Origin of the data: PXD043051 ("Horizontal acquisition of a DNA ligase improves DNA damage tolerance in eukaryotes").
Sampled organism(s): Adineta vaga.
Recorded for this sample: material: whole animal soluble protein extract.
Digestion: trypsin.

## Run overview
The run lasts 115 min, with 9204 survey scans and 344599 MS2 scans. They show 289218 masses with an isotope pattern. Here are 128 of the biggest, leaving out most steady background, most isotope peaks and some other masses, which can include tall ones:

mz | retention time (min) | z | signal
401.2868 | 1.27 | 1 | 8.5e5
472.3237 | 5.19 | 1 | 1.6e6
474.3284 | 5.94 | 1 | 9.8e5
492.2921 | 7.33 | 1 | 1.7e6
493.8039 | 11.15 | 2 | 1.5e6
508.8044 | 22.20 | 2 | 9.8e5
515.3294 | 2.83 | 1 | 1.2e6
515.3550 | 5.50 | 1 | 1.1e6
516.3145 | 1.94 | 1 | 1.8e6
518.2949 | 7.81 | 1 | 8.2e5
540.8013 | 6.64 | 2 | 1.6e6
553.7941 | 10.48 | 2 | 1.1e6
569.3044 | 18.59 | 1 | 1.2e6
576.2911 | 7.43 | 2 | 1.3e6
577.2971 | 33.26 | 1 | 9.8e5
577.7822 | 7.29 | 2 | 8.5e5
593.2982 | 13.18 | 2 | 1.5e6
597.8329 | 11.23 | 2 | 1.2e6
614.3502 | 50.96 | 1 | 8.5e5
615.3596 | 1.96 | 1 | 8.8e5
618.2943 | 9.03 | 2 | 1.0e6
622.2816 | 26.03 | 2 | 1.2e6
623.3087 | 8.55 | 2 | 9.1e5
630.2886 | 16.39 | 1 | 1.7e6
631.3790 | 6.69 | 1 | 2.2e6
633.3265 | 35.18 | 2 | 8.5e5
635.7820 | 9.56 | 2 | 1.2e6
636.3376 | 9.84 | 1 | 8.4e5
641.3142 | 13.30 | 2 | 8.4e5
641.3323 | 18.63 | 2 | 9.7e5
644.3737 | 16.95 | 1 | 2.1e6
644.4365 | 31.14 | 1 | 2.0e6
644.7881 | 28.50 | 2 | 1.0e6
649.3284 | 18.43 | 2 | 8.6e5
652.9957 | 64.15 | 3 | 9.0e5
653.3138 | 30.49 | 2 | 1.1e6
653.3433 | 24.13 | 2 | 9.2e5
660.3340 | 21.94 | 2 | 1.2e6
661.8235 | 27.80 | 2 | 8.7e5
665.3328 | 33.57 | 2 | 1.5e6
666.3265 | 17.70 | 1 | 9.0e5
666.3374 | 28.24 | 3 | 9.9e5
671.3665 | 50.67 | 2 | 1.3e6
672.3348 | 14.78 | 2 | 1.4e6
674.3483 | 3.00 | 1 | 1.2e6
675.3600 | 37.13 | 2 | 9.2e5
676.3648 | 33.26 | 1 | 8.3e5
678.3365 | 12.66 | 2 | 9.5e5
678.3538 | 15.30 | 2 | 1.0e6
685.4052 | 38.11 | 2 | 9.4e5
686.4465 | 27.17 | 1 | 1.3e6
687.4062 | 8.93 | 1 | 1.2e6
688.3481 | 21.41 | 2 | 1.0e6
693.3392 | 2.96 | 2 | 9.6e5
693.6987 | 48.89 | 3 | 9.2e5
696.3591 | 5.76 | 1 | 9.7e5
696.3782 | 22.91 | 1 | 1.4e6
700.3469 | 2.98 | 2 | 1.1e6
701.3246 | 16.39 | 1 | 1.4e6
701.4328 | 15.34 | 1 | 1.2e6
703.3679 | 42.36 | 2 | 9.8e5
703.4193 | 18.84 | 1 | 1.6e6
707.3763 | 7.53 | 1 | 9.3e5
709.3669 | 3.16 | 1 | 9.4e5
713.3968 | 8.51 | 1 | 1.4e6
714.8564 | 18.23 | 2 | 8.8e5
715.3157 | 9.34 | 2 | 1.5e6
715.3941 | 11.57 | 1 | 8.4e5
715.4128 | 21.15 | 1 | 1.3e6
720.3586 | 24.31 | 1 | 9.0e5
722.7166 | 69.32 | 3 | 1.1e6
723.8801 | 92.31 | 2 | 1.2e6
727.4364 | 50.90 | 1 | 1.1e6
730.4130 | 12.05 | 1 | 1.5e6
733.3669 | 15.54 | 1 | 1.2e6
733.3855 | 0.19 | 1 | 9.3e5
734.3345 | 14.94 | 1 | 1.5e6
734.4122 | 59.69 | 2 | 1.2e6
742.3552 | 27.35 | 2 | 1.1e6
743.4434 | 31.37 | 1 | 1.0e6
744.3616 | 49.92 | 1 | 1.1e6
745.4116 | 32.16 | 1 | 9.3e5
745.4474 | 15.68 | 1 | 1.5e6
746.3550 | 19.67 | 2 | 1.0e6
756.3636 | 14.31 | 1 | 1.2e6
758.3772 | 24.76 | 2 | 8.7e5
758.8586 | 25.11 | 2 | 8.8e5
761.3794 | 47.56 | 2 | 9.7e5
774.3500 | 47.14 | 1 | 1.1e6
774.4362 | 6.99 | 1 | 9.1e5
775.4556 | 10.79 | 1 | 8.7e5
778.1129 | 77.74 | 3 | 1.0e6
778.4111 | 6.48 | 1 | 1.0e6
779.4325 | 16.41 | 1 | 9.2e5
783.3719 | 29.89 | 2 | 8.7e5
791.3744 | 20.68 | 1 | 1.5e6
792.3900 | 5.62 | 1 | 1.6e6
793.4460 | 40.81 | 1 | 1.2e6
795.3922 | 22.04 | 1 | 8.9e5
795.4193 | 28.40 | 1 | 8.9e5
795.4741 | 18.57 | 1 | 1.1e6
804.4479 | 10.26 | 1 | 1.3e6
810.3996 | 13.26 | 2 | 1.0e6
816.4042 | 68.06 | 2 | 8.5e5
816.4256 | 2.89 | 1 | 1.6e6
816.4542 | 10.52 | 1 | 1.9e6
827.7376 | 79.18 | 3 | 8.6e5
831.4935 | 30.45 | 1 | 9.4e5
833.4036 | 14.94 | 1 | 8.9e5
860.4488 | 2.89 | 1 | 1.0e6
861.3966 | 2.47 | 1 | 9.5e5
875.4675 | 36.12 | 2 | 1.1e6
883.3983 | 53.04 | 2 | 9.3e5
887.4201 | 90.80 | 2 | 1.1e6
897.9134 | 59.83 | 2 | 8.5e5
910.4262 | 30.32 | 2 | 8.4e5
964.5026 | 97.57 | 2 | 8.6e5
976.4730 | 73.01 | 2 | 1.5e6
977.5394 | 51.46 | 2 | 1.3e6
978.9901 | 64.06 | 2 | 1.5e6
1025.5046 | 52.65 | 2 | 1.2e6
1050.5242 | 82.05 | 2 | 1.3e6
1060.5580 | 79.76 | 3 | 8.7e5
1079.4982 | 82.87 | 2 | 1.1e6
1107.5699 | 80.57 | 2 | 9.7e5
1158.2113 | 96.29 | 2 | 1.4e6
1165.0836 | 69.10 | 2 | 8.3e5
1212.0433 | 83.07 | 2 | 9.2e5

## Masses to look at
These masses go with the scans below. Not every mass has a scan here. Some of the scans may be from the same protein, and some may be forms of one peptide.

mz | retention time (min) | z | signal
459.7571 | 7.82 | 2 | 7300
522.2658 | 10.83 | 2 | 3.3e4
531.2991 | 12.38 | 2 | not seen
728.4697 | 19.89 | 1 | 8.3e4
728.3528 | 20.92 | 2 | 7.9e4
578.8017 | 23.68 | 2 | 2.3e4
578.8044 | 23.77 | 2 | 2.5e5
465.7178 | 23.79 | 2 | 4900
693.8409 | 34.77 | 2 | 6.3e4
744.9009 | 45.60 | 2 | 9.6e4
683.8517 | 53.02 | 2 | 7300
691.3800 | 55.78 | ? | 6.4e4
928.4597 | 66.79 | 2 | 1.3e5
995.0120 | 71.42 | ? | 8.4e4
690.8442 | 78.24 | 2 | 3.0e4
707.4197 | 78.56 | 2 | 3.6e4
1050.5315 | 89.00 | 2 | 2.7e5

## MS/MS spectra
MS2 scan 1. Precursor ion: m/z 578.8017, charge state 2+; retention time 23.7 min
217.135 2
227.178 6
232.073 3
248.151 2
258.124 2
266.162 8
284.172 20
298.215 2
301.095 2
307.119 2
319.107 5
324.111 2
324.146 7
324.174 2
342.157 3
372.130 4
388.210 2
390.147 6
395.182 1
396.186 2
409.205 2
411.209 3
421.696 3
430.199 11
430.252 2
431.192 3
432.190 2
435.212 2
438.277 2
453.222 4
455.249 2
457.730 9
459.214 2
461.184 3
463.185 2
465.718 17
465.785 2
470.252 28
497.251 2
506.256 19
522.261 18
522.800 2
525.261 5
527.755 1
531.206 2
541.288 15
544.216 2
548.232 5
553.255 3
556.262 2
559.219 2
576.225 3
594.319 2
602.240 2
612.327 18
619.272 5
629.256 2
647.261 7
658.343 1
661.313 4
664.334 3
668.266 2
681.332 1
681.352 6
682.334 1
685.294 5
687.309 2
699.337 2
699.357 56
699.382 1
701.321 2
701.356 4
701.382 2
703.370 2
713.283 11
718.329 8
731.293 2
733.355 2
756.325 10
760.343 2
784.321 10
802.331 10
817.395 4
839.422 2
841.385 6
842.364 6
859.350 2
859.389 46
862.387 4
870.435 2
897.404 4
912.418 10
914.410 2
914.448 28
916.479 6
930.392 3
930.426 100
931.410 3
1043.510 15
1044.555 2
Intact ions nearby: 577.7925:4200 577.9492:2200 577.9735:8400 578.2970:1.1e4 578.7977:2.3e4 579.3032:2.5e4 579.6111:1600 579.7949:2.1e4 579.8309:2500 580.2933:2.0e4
Putative IDs:
1. LLAC[Carbamidomethyl]SAAWHK: confident, 99%
Assignments: y2 284.172, y3 470.252, y4 541.288, y5 612.327, y6 699.357, y7 859.389, y7++ 430.199, y8 930.426, y8++ 465.718, y9 1043.510, y9++ 522.261, b2 227.178, b3 298.215, y2-H2O 266.162, y3-NH3 453.222, y6-H2O 681.352, y6-NH3 682.334, y7-H2O 841.385, y7-NH3 842.364, y8-H2O 912.418, int AW 258.124, int AC[Carbamidomethyl]S-H2O 301.095, int AC[Carbamidomethyl]S 319.107, int WH 324.146, int AC[Carbamidomethyl]SA 390.147, int AWH 395.182, int LAC[Carbamidomethyl]S 432.190

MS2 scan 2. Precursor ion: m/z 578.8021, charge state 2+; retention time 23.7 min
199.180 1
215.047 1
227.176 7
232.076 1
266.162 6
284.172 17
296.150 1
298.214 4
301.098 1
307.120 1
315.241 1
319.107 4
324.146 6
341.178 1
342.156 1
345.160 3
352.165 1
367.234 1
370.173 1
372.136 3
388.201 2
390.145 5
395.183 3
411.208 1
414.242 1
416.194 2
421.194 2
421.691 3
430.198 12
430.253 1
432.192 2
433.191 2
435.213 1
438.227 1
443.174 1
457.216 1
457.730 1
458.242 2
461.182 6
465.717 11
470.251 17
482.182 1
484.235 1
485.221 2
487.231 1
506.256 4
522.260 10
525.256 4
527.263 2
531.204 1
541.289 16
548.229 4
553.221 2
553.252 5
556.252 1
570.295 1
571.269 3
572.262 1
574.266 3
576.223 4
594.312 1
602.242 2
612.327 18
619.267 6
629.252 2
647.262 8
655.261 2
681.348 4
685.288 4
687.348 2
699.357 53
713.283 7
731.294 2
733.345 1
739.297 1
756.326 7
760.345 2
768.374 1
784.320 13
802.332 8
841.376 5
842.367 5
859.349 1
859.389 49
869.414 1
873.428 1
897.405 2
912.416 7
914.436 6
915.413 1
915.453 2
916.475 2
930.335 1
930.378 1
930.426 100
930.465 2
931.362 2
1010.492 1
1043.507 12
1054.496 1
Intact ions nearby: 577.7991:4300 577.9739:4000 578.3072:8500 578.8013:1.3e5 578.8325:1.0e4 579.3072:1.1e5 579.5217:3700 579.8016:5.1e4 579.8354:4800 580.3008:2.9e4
The same precursor as scan 1 and at about the same time. The peaks in common include that scan's y5, y6, y7, y7++, y8, y8++, y9 and y9++.
Putative IDs:
1. LLAC[Carbamidomethyl]SAAWHK: confident, 99%
Assignments: y2 284.172, y3 470.251, y4 541.289, y5 612.327, y6 699.357, y7 859.389, y7++ 430.198, y8 930.426, y8++ 465.717, y9 1043.507, y9++ 522.260, b2 227.176, b3 298.214, b4 458.242, b7 687.348, b8 873.428, b9 1010.492, y2-H2O 266.162, y6-H2O 681.348, y6-H2O++ 341.178, y7-H2O 841.376, y7-NH3 842.367, y7-H2O++ 421.194, y8-H2O 912.416, b5-H2O 527.263, a2 199.180, p-NH3++ 570.295, int AC[Carbamidomethyl] 232.076, int WH-CO 296.150, int AC[Carbamidomethyl]S-H2O 301.098, int AC[Carbamidomethyl]S 319.107, int WH 324.146, int LAC[Carbamidomethyl] 345.160, int AC[Carbamidomethyl]SA 390.145, int AWH 395.183, int SAAW 416.194, int LAC[Carbamidomethyl]S 432.192

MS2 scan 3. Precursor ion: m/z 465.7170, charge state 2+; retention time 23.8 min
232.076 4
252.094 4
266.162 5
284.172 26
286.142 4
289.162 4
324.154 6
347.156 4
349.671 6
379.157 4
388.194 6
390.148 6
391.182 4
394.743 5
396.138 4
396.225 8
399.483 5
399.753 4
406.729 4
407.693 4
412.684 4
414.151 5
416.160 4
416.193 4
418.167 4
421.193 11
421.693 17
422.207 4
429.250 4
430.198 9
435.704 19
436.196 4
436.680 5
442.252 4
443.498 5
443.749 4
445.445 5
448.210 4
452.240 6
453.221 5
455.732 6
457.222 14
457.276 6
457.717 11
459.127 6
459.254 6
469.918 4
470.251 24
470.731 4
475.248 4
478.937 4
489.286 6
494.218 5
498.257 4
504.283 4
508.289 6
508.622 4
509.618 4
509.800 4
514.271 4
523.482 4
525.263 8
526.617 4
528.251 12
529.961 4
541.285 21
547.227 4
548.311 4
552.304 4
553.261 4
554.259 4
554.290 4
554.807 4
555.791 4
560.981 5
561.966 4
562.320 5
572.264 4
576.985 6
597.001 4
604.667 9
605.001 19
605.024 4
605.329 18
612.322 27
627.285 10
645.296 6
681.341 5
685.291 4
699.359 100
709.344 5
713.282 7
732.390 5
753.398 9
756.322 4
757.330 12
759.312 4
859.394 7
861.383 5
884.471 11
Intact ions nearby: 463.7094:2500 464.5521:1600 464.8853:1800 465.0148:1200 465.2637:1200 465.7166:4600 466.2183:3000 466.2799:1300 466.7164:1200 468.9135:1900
Relative to scan 1, this peptide measures about 226.17 Da lighter. The peaks in common include that scan's y2, y3, y4, y5, y6, y7 and y7++.
Putative IDs:
1. AC[Carbamidomethyl]SAAWHK: confident, 99%
Assignments: y2 284.172, y3 470.251, y4 541.285, y5 612.322, y6 699.359, y7 859.394, y7++ 430.198, b2 232.076, b4 390.148, y2-H2O 266.162, y3-H2O 452.240, y3-NH3 453.221, y6-H2O 681.341, y7-H2O++ 421.193, int SAAW 416.193

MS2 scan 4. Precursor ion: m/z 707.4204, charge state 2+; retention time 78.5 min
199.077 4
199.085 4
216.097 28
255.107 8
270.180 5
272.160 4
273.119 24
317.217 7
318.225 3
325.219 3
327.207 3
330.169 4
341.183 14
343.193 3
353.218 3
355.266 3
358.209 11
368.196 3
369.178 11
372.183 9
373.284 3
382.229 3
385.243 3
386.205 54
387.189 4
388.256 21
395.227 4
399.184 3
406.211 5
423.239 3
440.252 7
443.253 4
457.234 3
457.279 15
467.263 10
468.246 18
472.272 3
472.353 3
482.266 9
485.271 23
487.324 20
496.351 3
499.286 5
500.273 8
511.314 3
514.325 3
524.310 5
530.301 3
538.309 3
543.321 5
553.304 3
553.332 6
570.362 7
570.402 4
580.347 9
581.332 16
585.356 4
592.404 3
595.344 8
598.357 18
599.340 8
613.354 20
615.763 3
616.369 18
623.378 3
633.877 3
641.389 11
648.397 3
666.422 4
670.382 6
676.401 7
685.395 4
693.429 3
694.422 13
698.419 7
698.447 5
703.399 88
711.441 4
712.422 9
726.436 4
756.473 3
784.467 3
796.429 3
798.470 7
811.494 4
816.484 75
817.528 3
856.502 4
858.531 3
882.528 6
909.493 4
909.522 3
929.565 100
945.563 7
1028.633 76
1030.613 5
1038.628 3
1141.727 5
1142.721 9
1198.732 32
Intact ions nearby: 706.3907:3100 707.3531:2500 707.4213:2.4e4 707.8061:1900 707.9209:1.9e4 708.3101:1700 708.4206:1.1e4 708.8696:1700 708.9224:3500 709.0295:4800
Putative IDs:
1. NTGLVLLSEVALGK: confident, 99%
Assignments: y3 317.217, y4 388.256, y5 487.324, y6 616.369, y7 703.399, y8 816.484, y9 929.565, y10 1028.633, y11 1141.727, y12 1198.732, b2 216.097, b3 273.119, b4 386.205, b5 485.271, b6 598.357, b7 711.441, b8 798.470, y6-NH3 599.340, y7-H2O 685.395, y7-H2O++ 343.193, y13-H2O++ 641.389, b3-H2O 255.107, b4-H2O 368.196, b4-NH3 369.178, b5-H2O 467.263, b5-NH3 468.246, b6-H2O 580.347, b6-NH3 581.332, b7-H2O 693.429, b7-NH3 694.422, b9-H2O 909.493, a4 358.209, a5 457.279, a6 570.362, p-H2O++ 698.419, int GLV 270.180, int TGL 272.160, int SEVA 387.189, int LLSE 443.253

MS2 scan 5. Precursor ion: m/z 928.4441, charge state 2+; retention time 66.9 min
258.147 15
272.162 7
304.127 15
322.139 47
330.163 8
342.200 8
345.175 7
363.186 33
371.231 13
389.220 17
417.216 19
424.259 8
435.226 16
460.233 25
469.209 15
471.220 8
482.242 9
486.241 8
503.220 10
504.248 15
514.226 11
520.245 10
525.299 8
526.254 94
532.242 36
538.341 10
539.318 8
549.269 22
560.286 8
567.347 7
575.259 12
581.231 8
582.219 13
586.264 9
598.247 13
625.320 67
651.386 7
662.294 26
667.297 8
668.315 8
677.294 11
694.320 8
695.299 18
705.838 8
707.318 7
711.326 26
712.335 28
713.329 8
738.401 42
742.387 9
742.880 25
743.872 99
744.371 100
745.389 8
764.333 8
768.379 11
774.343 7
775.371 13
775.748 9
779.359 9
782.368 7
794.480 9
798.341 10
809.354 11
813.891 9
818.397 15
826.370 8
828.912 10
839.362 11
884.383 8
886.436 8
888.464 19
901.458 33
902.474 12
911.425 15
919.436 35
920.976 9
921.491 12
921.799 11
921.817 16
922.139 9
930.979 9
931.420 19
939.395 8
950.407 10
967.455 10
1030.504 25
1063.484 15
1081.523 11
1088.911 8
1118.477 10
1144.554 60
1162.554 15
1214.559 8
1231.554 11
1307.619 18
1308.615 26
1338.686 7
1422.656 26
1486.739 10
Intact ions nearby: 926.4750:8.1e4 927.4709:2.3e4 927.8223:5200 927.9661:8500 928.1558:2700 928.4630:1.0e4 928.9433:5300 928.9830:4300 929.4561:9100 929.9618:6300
Putative IDs:
1. GYTLNYNEYIVYDTK: confident, 99%
Assignments: y3 363.186, y4 526.254, y5 625.320, y6 738.401, y7 901.458, y8 1030.504, y9 1144.554, y10 1307.619, y11++ 711.326, y13++ 818.397, b3 322.139, b4 435.226, b5 549.269, b6 712.335, b7 826.370, b9 1118.477, b10 1231.554, y3-H2O 345.175, b3-H2O 304.127, b4-H2O 417.216, b5-NH3 532.242, b6-H2O 694.320, b6-NH3 695.299, b7-NH3 809.354, b10-NH3 1214.559, p-H2O++ 919.436, y10 isotope 1308.615
Probable co-eluting peptide: AANDPEIQQILSDPGMR, 2+, precursor 927.96. Ions: y4 460.233, y5 575.259, b6 598.247, y6 662.294, y7 775.371, y8 888.464

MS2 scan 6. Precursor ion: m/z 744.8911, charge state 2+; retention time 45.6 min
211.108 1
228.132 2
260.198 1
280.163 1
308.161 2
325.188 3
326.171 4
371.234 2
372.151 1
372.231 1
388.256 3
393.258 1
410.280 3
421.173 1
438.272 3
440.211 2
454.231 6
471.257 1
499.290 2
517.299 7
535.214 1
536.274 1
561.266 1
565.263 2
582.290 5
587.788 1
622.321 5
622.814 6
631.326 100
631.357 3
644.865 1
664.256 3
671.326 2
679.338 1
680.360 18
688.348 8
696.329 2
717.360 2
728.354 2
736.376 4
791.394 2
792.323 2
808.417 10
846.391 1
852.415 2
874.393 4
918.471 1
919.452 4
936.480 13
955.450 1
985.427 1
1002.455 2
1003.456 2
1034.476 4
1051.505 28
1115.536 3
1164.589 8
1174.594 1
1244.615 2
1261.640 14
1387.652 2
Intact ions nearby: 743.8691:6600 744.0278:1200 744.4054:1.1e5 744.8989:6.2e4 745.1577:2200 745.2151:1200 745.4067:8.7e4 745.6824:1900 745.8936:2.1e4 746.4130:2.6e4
Putative IDs: no confident match

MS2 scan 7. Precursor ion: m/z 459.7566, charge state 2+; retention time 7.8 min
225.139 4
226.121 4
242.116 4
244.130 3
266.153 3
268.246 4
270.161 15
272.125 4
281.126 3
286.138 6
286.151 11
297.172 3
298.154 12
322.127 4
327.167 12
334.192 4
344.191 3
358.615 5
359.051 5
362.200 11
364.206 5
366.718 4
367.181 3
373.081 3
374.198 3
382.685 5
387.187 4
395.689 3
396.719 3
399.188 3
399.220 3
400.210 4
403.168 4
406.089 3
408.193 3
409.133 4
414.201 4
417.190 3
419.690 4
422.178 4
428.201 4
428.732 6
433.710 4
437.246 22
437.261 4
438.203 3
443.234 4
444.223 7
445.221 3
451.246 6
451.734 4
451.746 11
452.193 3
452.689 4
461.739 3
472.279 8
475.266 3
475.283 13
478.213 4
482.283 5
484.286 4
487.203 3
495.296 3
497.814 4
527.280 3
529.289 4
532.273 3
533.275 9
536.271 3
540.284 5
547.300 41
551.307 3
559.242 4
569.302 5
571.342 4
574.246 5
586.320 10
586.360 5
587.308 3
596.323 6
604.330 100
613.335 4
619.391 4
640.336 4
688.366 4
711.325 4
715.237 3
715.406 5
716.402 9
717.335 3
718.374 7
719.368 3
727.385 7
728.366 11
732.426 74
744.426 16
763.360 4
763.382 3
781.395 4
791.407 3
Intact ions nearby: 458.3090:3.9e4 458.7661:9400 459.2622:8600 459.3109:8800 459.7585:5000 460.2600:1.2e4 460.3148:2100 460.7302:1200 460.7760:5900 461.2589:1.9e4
Putative IDs:
1. WKELTNK: leaning, 80%
2. something else: doubtful, 20%
Assignments: y3 362.200, y4 475.283, y5 604.330, y6 732.426, y6++ 366.718, b3 444.223, y2-NH3 244.130, y3-H2O 344.191, y5-H2O 586.320, y5-NH3 587.308, y6-NH3 715.406, b2-H2O 297.172, b2-NH3 298.154, b4-NH3 540.284, b5-H2O 640.336, p-NH3++ 451.246, int KELT 472.279

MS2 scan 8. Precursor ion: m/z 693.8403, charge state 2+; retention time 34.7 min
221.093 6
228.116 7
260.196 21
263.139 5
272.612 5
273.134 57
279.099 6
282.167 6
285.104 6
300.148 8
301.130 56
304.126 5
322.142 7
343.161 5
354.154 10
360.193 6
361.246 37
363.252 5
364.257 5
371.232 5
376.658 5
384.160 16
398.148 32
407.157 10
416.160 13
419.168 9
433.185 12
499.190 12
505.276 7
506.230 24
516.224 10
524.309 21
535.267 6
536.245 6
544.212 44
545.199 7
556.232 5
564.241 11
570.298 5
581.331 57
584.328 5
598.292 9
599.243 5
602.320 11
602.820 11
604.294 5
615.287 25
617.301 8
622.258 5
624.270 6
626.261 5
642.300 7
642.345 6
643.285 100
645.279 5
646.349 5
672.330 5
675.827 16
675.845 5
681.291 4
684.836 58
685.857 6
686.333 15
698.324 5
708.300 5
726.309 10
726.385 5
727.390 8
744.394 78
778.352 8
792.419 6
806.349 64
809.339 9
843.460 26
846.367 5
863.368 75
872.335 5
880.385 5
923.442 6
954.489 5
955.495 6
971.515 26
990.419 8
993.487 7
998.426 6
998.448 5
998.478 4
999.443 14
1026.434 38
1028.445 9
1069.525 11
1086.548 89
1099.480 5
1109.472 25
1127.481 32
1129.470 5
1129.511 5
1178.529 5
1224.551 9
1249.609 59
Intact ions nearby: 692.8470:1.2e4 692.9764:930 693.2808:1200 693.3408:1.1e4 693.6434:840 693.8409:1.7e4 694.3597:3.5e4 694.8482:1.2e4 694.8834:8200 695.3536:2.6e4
Putative IDs:
1. HYDQVYGYTLK: confident, 99%
Assignments: y2 260.196, y3 361.246, y4 524.309, y5 581.331, y6 744.394, y7 843.460, y8 971.515, y9 1086.548, y10 1249.609, b2 301.130, b3 416.160, b4 544.212, b5 643.285, b5++ 322.142, b6 806.349, b7 863.368, b8 1026.434, b9 1127.481, b9++ 564.241, y5-H2O++ 282.167, y6-H2O 726.385, y8-NH3 954.489, y9-NH3 1069.525, y9-NH3++ 535.267, b3-H2O 398.148, b5-NH3 626.261, b9-H2O 1109.472, a2 273.134, a4 516.224, a5 615.287, a6 778.352, a9 1099.480, p-H2O++ 684.836, int YG 221.093, int VY 263.139, int YD 279.099, int DQV 343.161, int YDQ 407.157, y8-NH3 isotope 955.495

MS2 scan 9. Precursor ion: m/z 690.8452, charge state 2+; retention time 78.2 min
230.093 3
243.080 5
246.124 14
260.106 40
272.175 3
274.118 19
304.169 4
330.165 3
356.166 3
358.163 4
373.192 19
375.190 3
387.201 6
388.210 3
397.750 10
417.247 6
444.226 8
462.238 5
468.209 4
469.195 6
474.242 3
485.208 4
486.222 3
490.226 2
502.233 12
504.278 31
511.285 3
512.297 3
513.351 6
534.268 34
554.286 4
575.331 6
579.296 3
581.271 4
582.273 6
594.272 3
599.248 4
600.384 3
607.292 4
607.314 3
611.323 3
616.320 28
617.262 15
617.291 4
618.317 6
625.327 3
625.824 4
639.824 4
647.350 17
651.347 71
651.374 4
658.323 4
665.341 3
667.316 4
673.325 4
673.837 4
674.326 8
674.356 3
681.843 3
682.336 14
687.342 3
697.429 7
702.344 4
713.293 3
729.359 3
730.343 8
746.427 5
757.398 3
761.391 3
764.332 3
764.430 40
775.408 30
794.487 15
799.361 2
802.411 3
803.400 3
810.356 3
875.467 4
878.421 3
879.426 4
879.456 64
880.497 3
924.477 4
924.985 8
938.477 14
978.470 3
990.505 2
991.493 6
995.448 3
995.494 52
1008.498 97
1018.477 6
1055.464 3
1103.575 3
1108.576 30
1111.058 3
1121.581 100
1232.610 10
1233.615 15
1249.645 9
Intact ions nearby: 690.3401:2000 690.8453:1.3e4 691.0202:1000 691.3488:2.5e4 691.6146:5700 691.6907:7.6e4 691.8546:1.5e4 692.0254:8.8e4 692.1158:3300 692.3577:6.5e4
Putative IDs:
1. MQIEDIFTVER: confident, 99%
Assignments: y4 504.278, y5 651.347, y6 764.430, y7 879.456, y8 1008.498, y9 1121.581, y10 1249.645, y10++ 625.327, b2 260.106, b3 373.192, b4 502.233, b5 617.262, b6 730.343, b8 978.470, y6-H2O 746.427, y9-H2O 1103.575, y10-NH3 1232.610, y10-H2O++ 616.320, b2-NH3 243.080, b3-NH3 356.166, b4-NH3 485.208, b5-H2O 599.248, a4 474.242, p-H2O++ 681.843, p-NH3++ 682.336, int TVE 330.165, int IED 358.163, int QIED 486.222, y10++ isotope 625.824, y10-NH3 isotope 1233.615

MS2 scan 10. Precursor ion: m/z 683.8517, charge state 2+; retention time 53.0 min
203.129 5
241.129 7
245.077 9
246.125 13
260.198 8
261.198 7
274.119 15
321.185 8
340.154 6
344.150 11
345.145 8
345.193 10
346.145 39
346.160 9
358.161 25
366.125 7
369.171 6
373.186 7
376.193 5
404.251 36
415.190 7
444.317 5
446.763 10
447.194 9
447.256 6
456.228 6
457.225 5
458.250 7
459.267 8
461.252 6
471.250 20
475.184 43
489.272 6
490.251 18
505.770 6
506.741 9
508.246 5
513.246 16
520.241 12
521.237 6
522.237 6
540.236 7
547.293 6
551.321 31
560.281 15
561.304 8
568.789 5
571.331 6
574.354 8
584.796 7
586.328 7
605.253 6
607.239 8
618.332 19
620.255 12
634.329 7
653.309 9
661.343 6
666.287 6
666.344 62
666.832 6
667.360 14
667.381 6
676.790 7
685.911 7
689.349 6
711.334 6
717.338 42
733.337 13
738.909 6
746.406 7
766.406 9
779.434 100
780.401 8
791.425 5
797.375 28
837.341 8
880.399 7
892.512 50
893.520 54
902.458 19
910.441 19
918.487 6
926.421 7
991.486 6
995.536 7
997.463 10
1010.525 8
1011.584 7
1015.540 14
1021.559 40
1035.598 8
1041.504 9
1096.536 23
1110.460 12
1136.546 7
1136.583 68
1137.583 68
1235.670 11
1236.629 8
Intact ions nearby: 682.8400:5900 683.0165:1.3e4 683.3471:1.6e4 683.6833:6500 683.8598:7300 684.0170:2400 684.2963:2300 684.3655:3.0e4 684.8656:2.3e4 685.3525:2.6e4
Putative IDs:
1. MVDELLDFKEK: confident, 99%
Assignments: y3 404.251, y4 551.321, y5 666.344, y6 779.434, y7 892.512, y7++ 446.763, y8 1021.559, y9 1136.583, y9++ 568.789, y10 1235.670, y10++ 618.332, b3 346.145, b4 475.184, y9-NH3++ 560.281, a4 447.194, int DEL 358.161, int LLDF 489.272, int DFKE 520.241, y7 isotope 893.520, y9 isotope 1137.583

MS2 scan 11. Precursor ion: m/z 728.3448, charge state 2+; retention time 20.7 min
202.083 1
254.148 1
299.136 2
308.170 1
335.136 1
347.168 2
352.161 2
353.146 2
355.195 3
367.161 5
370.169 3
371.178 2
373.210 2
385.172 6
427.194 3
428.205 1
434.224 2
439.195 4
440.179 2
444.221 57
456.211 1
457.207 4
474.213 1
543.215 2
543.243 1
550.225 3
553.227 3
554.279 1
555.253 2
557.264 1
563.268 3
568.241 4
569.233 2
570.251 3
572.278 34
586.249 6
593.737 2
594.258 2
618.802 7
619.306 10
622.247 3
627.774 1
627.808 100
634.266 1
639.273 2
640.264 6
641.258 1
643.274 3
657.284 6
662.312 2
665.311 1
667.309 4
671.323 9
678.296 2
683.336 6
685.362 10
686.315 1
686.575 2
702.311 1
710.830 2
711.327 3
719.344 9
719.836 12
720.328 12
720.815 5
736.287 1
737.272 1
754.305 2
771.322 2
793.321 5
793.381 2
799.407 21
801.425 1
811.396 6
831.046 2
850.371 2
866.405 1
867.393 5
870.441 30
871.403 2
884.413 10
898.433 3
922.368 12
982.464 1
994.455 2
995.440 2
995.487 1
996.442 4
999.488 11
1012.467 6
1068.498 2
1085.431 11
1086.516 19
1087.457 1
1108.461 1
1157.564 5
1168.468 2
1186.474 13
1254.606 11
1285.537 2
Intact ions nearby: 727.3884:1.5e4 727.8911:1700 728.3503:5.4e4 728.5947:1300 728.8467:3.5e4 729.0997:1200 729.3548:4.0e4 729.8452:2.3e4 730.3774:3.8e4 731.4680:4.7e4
Putative IDs:
1. NSPASEANIQPGDR: confident, 99%
Assignments: y3 347.168, y4 444.221, y5 572.278, y6 685.362, y7 799.407, y8 870.441, y9 999.488, y10 1086.516, y11 1157.564, y12 1254.606, y12++ 627.808, y13++ 671.323, b2 202.083, b3 299.136, b4 370.169, b5 457.207, b6 586.249, b7 657.284, b8 771.322, b9 884.413, b10 1012.467, y4-NH3 427.194, y5-NH3 555.253, y9-NH3 982.464, y10-H2O 1068.498, y12-H2O++ 618.802, y13-H2O++ 662.312, b4-H2O 352.161, b4-NH3 353.146, b5-H2O 439.195, b5-NH3 440.179, b6-H2O 568.241, b7-H2O 639.273, b7-NH3 640.264, b8-NH3 754.305, b9-H2O 866.405, b9-NH3 867.393, b10-H2O 994.455, b10-NH3 995.440, p-H2O++ 719.344, p-NH3++ 719.836, int PASE 385.172, int PASEA 456.211, int PASEAN 570.251

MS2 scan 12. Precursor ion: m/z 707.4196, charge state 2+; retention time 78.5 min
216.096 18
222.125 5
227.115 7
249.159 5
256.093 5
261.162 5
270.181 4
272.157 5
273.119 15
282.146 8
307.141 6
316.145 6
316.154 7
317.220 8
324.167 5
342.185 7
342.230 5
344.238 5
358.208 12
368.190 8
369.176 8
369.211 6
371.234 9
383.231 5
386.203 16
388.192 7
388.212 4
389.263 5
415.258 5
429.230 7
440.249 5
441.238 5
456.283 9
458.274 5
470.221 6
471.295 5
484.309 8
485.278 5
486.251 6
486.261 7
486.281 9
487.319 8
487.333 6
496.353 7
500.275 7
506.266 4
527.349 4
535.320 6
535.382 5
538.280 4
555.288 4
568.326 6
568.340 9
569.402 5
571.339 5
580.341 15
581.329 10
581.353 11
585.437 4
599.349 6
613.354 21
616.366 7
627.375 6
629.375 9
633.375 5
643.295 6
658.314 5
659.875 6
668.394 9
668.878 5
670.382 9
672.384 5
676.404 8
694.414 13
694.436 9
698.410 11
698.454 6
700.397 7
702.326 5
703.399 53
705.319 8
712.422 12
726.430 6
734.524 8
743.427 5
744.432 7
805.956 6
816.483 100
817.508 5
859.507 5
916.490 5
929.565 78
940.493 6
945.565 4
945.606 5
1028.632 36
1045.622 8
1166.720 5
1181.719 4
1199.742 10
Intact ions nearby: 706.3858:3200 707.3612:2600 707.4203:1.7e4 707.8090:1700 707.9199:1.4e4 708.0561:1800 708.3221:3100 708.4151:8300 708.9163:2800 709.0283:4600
Same precursor as scan 4 and at about the same time. Recurring here: scan 4's b4, y3, y5, y6, y7, y8, y9 and y10.
Putative IDs:
1. NTGLVLLSEVALGK: confident, 99%
Assignments: y3 317.220, y5 487.319, y6 616.366, y7 703.399, y8 816.483, y9 929.565, y10 1028.632, b2 216.096, b3 273.119, b4 386.203, y9-H2O++ 456.283, y12-NH3 1181.719, b3-NH3 256.093, b4-H2O 368.190, b4-NH3 369.176, b6-H2O 580.341, b6-NH3 581.329, b7-NH3 694.414, a4 358.208, p-H2O++ 698.410, int GLV 270.181, int LSEV 429.230

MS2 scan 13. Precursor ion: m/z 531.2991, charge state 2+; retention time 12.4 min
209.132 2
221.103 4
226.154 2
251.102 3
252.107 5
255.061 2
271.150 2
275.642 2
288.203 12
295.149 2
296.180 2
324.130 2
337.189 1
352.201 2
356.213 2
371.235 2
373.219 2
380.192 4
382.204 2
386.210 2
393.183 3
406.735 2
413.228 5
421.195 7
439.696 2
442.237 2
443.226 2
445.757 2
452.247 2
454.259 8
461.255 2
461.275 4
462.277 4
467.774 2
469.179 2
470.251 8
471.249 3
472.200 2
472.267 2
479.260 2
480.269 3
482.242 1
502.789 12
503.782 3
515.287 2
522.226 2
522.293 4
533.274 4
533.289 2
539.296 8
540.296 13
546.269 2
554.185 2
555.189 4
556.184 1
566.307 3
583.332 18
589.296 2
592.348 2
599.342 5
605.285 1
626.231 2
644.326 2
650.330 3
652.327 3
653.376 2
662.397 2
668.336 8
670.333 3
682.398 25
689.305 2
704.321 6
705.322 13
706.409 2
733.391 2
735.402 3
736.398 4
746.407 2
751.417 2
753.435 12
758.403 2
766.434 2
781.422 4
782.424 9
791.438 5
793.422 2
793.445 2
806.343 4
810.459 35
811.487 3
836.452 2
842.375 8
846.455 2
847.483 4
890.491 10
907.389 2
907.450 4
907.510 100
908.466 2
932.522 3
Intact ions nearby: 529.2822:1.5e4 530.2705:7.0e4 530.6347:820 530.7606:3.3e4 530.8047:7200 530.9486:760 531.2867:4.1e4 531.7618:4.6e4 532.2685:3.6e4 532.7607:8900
Putative IDs:
1. GPPGAVLGTHR: confident, 99%
Assignments: y3 413.228, y4 470.251, y5 583.332, y6 682.398, y7 753.435, y8 810.459, y9 907.510, y9++ 454.259, y10++ 502.789, b5 380.192, b6 479.260, b7 592.348, y2-NH3 295.149, y5-NH3 566.307, y8-NH3 793.422, y9-NH3 890.491, b6-H2O 461.255, a5 352.201, p-H2O++ 522.293

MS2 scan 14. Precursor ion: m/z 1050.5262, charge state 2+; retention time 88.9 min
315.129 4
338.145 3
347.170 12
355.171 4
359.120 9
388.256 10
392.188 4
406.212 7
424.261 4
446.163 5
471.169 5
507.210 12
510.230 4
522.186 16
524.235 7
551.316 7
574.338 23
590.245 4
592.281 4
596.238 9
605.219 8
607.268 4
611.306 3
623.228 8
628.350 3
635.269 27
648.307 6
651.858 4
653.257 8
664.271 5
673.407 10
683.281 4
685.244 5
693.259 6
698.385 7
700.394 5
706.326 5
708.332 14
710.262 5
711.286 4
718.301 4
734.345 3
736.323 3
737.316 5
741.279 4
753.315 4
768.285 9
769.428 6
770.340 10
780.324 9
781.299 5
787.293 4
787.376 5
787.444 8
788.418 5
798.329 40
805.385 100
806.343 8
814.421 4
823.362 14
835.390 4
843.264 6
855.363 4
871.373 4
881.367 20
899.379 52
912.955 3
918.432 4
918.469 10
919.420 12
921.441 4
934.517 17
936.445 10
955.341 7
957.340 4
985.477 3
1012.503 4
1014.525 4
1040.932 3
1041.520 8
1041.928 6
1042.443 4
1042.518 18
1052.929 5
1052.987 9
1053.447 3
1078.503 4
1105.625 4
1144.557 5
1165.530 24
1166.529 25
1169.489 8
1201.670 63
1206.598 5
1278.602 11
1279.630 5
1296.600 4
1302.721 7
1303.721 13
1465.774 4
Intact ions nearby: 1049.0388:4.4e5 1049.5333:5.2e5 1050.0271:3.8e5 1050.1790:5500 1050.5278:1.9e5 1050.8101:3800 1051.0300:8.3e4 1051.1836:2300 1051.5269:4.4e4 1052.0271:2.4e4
Putative IDs:
1. YIDDQYTPGIFNVWQIK: confident, 99%
Assignments: y3 388.256, y4 574.338, y5 673.407, y6 787.444, y7 934.517, y10 1201.670, y11 1302.721, y11++ 651.858, y12 1465.774, b3 392.188, b4 507.210, b5 635.269, b6 798.329, b7 899.379, b9 1053.447, b10 1166.529, y13-H2O++ 788.418, b6-H2O 780.324, b6-NH3 781.299, b7-H2O 881.367, b11-NH3 1296.600, a5 607.268, a6 770.340, p-H2O++ 1041.520, int DDQ 359.120, int DDQY 522.186

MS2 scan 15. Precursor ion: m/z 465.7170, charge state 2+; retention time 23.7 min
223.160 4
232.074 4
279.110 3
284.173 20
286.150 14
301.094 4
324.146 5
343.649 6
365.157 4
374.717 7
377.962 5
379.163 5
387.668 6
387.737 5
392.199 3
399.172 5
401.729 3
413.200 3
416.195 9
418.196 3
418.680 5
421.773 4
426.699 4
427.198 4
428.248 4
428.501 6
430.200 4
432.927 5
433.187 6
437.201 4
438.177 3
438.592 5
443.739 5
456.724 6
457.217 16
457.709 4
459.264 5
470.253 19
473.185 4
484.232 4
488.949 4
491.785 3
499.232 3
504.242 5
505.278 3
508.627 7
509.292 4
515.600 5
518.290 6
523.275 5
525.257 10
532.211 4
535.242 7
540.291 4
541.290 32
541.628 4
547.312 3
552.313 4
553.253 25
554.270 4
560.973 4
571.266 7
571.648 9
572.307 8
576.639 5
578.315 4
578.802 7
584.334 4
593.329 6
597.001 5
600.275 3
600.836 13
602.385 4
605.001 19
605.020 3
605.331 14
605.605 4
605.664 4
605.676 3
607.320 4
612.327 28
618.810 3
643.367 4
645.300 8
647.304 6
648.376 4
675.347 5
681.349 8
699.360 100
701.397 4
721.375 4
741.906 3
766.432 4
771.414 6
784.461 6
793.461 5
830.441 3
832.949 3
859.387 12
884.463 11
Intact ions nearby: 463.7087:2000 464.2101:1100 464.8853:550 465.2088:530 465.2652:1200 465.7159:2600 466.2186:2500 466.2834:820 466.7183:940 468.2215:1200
The same precursor as scan 3 and at about the same time. The peaks in common include that scan's b2, y2, y3, y4, y5, y6, y7 and y7++.
Putative IDs:
1. AC[Carbamidomethyl]SAAWHK: confident, 99%
Assignments: y2 284.173, y3 470.253, y4 541.290, y5 612.327, y6 699.360, y7 859.387, y7++ 430.200, b2 232.074, y6-H2O 681.349, b3-H2O 301.094, int SAAW 416.195

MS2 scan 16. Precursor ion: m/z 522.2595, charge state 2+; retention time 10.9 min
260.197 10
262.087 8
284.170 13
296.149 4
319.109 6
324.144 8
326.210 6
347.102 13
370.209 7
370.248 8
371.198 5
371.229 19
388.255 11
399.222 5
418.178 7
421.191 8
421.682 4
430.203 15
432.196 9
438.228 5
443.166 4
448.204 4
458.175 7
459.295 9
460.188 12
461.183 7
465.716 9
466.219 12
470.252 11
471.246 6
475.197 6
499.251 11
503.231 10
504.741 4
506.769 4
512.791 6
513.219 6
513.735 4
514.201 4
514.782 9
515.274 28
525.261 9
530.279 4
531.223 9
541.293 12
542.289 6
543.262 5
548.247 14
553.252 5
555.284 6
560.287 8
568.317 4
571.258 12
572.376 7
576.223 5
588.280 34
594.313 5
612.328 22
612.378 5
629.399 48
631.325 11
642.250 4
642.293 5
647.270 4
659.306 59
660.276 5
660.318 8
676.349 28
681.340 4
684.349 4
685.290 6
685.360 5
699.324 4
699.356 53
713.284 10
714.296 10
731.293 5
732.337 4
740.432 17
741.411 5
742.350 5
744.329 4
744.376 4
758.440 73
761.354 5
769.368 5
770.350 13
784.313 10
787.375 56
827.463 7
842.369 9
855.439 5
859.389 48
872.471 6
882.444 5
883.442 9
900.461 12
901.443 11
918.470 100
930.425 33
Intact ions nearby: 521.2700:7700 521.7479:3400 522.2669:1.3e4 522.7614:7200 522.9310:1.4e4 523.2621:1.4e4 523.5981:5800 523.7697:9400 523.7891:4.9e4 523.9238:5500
Relative to scan 1, the neutral mass is about 113.08 Da lighter. Shared peaks include scan 1's y3, y4, y5, y6, y7, y7++, y8 and y8++.
Putative IDs:
1. LAC[Carbamidomethyl]SAAWHK: confident, 99%
Assignments: y2 284.170, y3 470.252, y4 541.293, y5 612.328, y6 699.356, y7 859.389, y7++ 430.203, y8 930.425, y8++ 465.716, b4 432.196, b5 503.231, y6-H2O 681.340, y7-NH3 842.369, y7-H2O++ 421.191, y7-NH3++ 421.682, int AC[Carbamidomethyl]S 319.109, int AAWH 466.219

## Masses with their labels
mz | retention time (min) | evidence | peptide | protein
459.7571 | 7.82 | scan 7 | WKELTNK (uncertain) | oleoyl-[acyl-carrier-protein] hydrolase (A0A815NJK3), if the peptide is right
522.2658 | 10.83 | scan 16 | LAC[Carbamidomethyl]SAAWHK | LIM zinc-binding domain-containing protein (A0A819MH52)
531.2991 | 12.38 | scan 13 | GPPGAVLGTHR | oleoyl-[acyl-carrier-protein] hydrolase (A0A815NJK3)
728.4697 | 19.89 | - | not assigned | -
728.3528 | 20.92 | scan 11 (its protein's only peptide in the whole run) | NSPASEANIQPGDR | PDZ domain-containing protein (A0A815ZXE9) (rests on one peptide)
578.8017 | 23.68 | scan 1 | LLAC[Carbamidomethyl]SAAWHK | LIM zinc-binding domain-containing protein (A0A819MH52)
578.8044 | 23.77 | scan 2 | LLAC[Carbamidomethyl]SAAWHK | LIM zinc-binding domain-containing protein (A0A819MH52)
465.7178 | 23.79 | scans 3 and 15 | AC[Carbamidomethyl]SAAWHK | LIM zinc-binding domain-containing protein (A0A819MH52)
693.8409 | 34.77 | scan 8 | HYDQVYGYTLK | oleoyl-[acyl-carrier-protein] hydrolase (A0A815NJK3)
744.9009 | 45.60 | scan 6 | not assigned | -
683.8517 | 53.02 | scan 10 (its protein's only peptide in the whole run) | MVDELLDFKEK | Cullin-4 (A0A819D792) (rests on one peptide)
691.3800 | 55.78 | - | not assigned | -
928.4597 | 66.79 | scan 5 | GYTLNYNEYIVYDTK | Poly [ADP-ribose] polymerase (A0A814KK60)
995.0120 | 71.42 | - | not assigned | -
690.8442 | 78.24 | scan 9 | MQIEDIFTVER | Poly [ADP-ribose] polymerase (A0A814KK60)
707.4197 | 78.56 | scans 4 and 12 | NTGLVLLSEVALGK | Poly [ADP-ribose] polymerase (A0A814KK60)
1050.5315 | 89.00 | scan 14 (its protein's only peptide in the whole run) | YIDDQYTPGIFNVWQIK | Lysosomal protein NCU-G1 (A0A813N8B5) (rests on one peptide)

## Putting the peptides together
- Scans 1, 2, 3, 15 and 16: 3 peptides of LIM zinc-binding domain-containing protein (BJG266_LOCUS716, A0A819MH52, Adineta steineri). These scans cover residues 24-33 of its 97 residues.
- Scans 4, 5, 9 and 12: 3 peptides of Poly [ADP-ribose] polymerase (EDS130_LOCUS17483, A0A814KK60, Adineta ricciae). These scans cover residues 530-540, 611-624 and 682-696 of its 711 residues.
- Scans 8 and 13: 2 peptides of oleoyl-[acyl-carrier-protein] hydrolase (EDS130_LOCUS38327, A0A815NJK3, Adineta ricciae). These scans cover residues 67-88 of its 817 residues. Scan 7 may belong here too.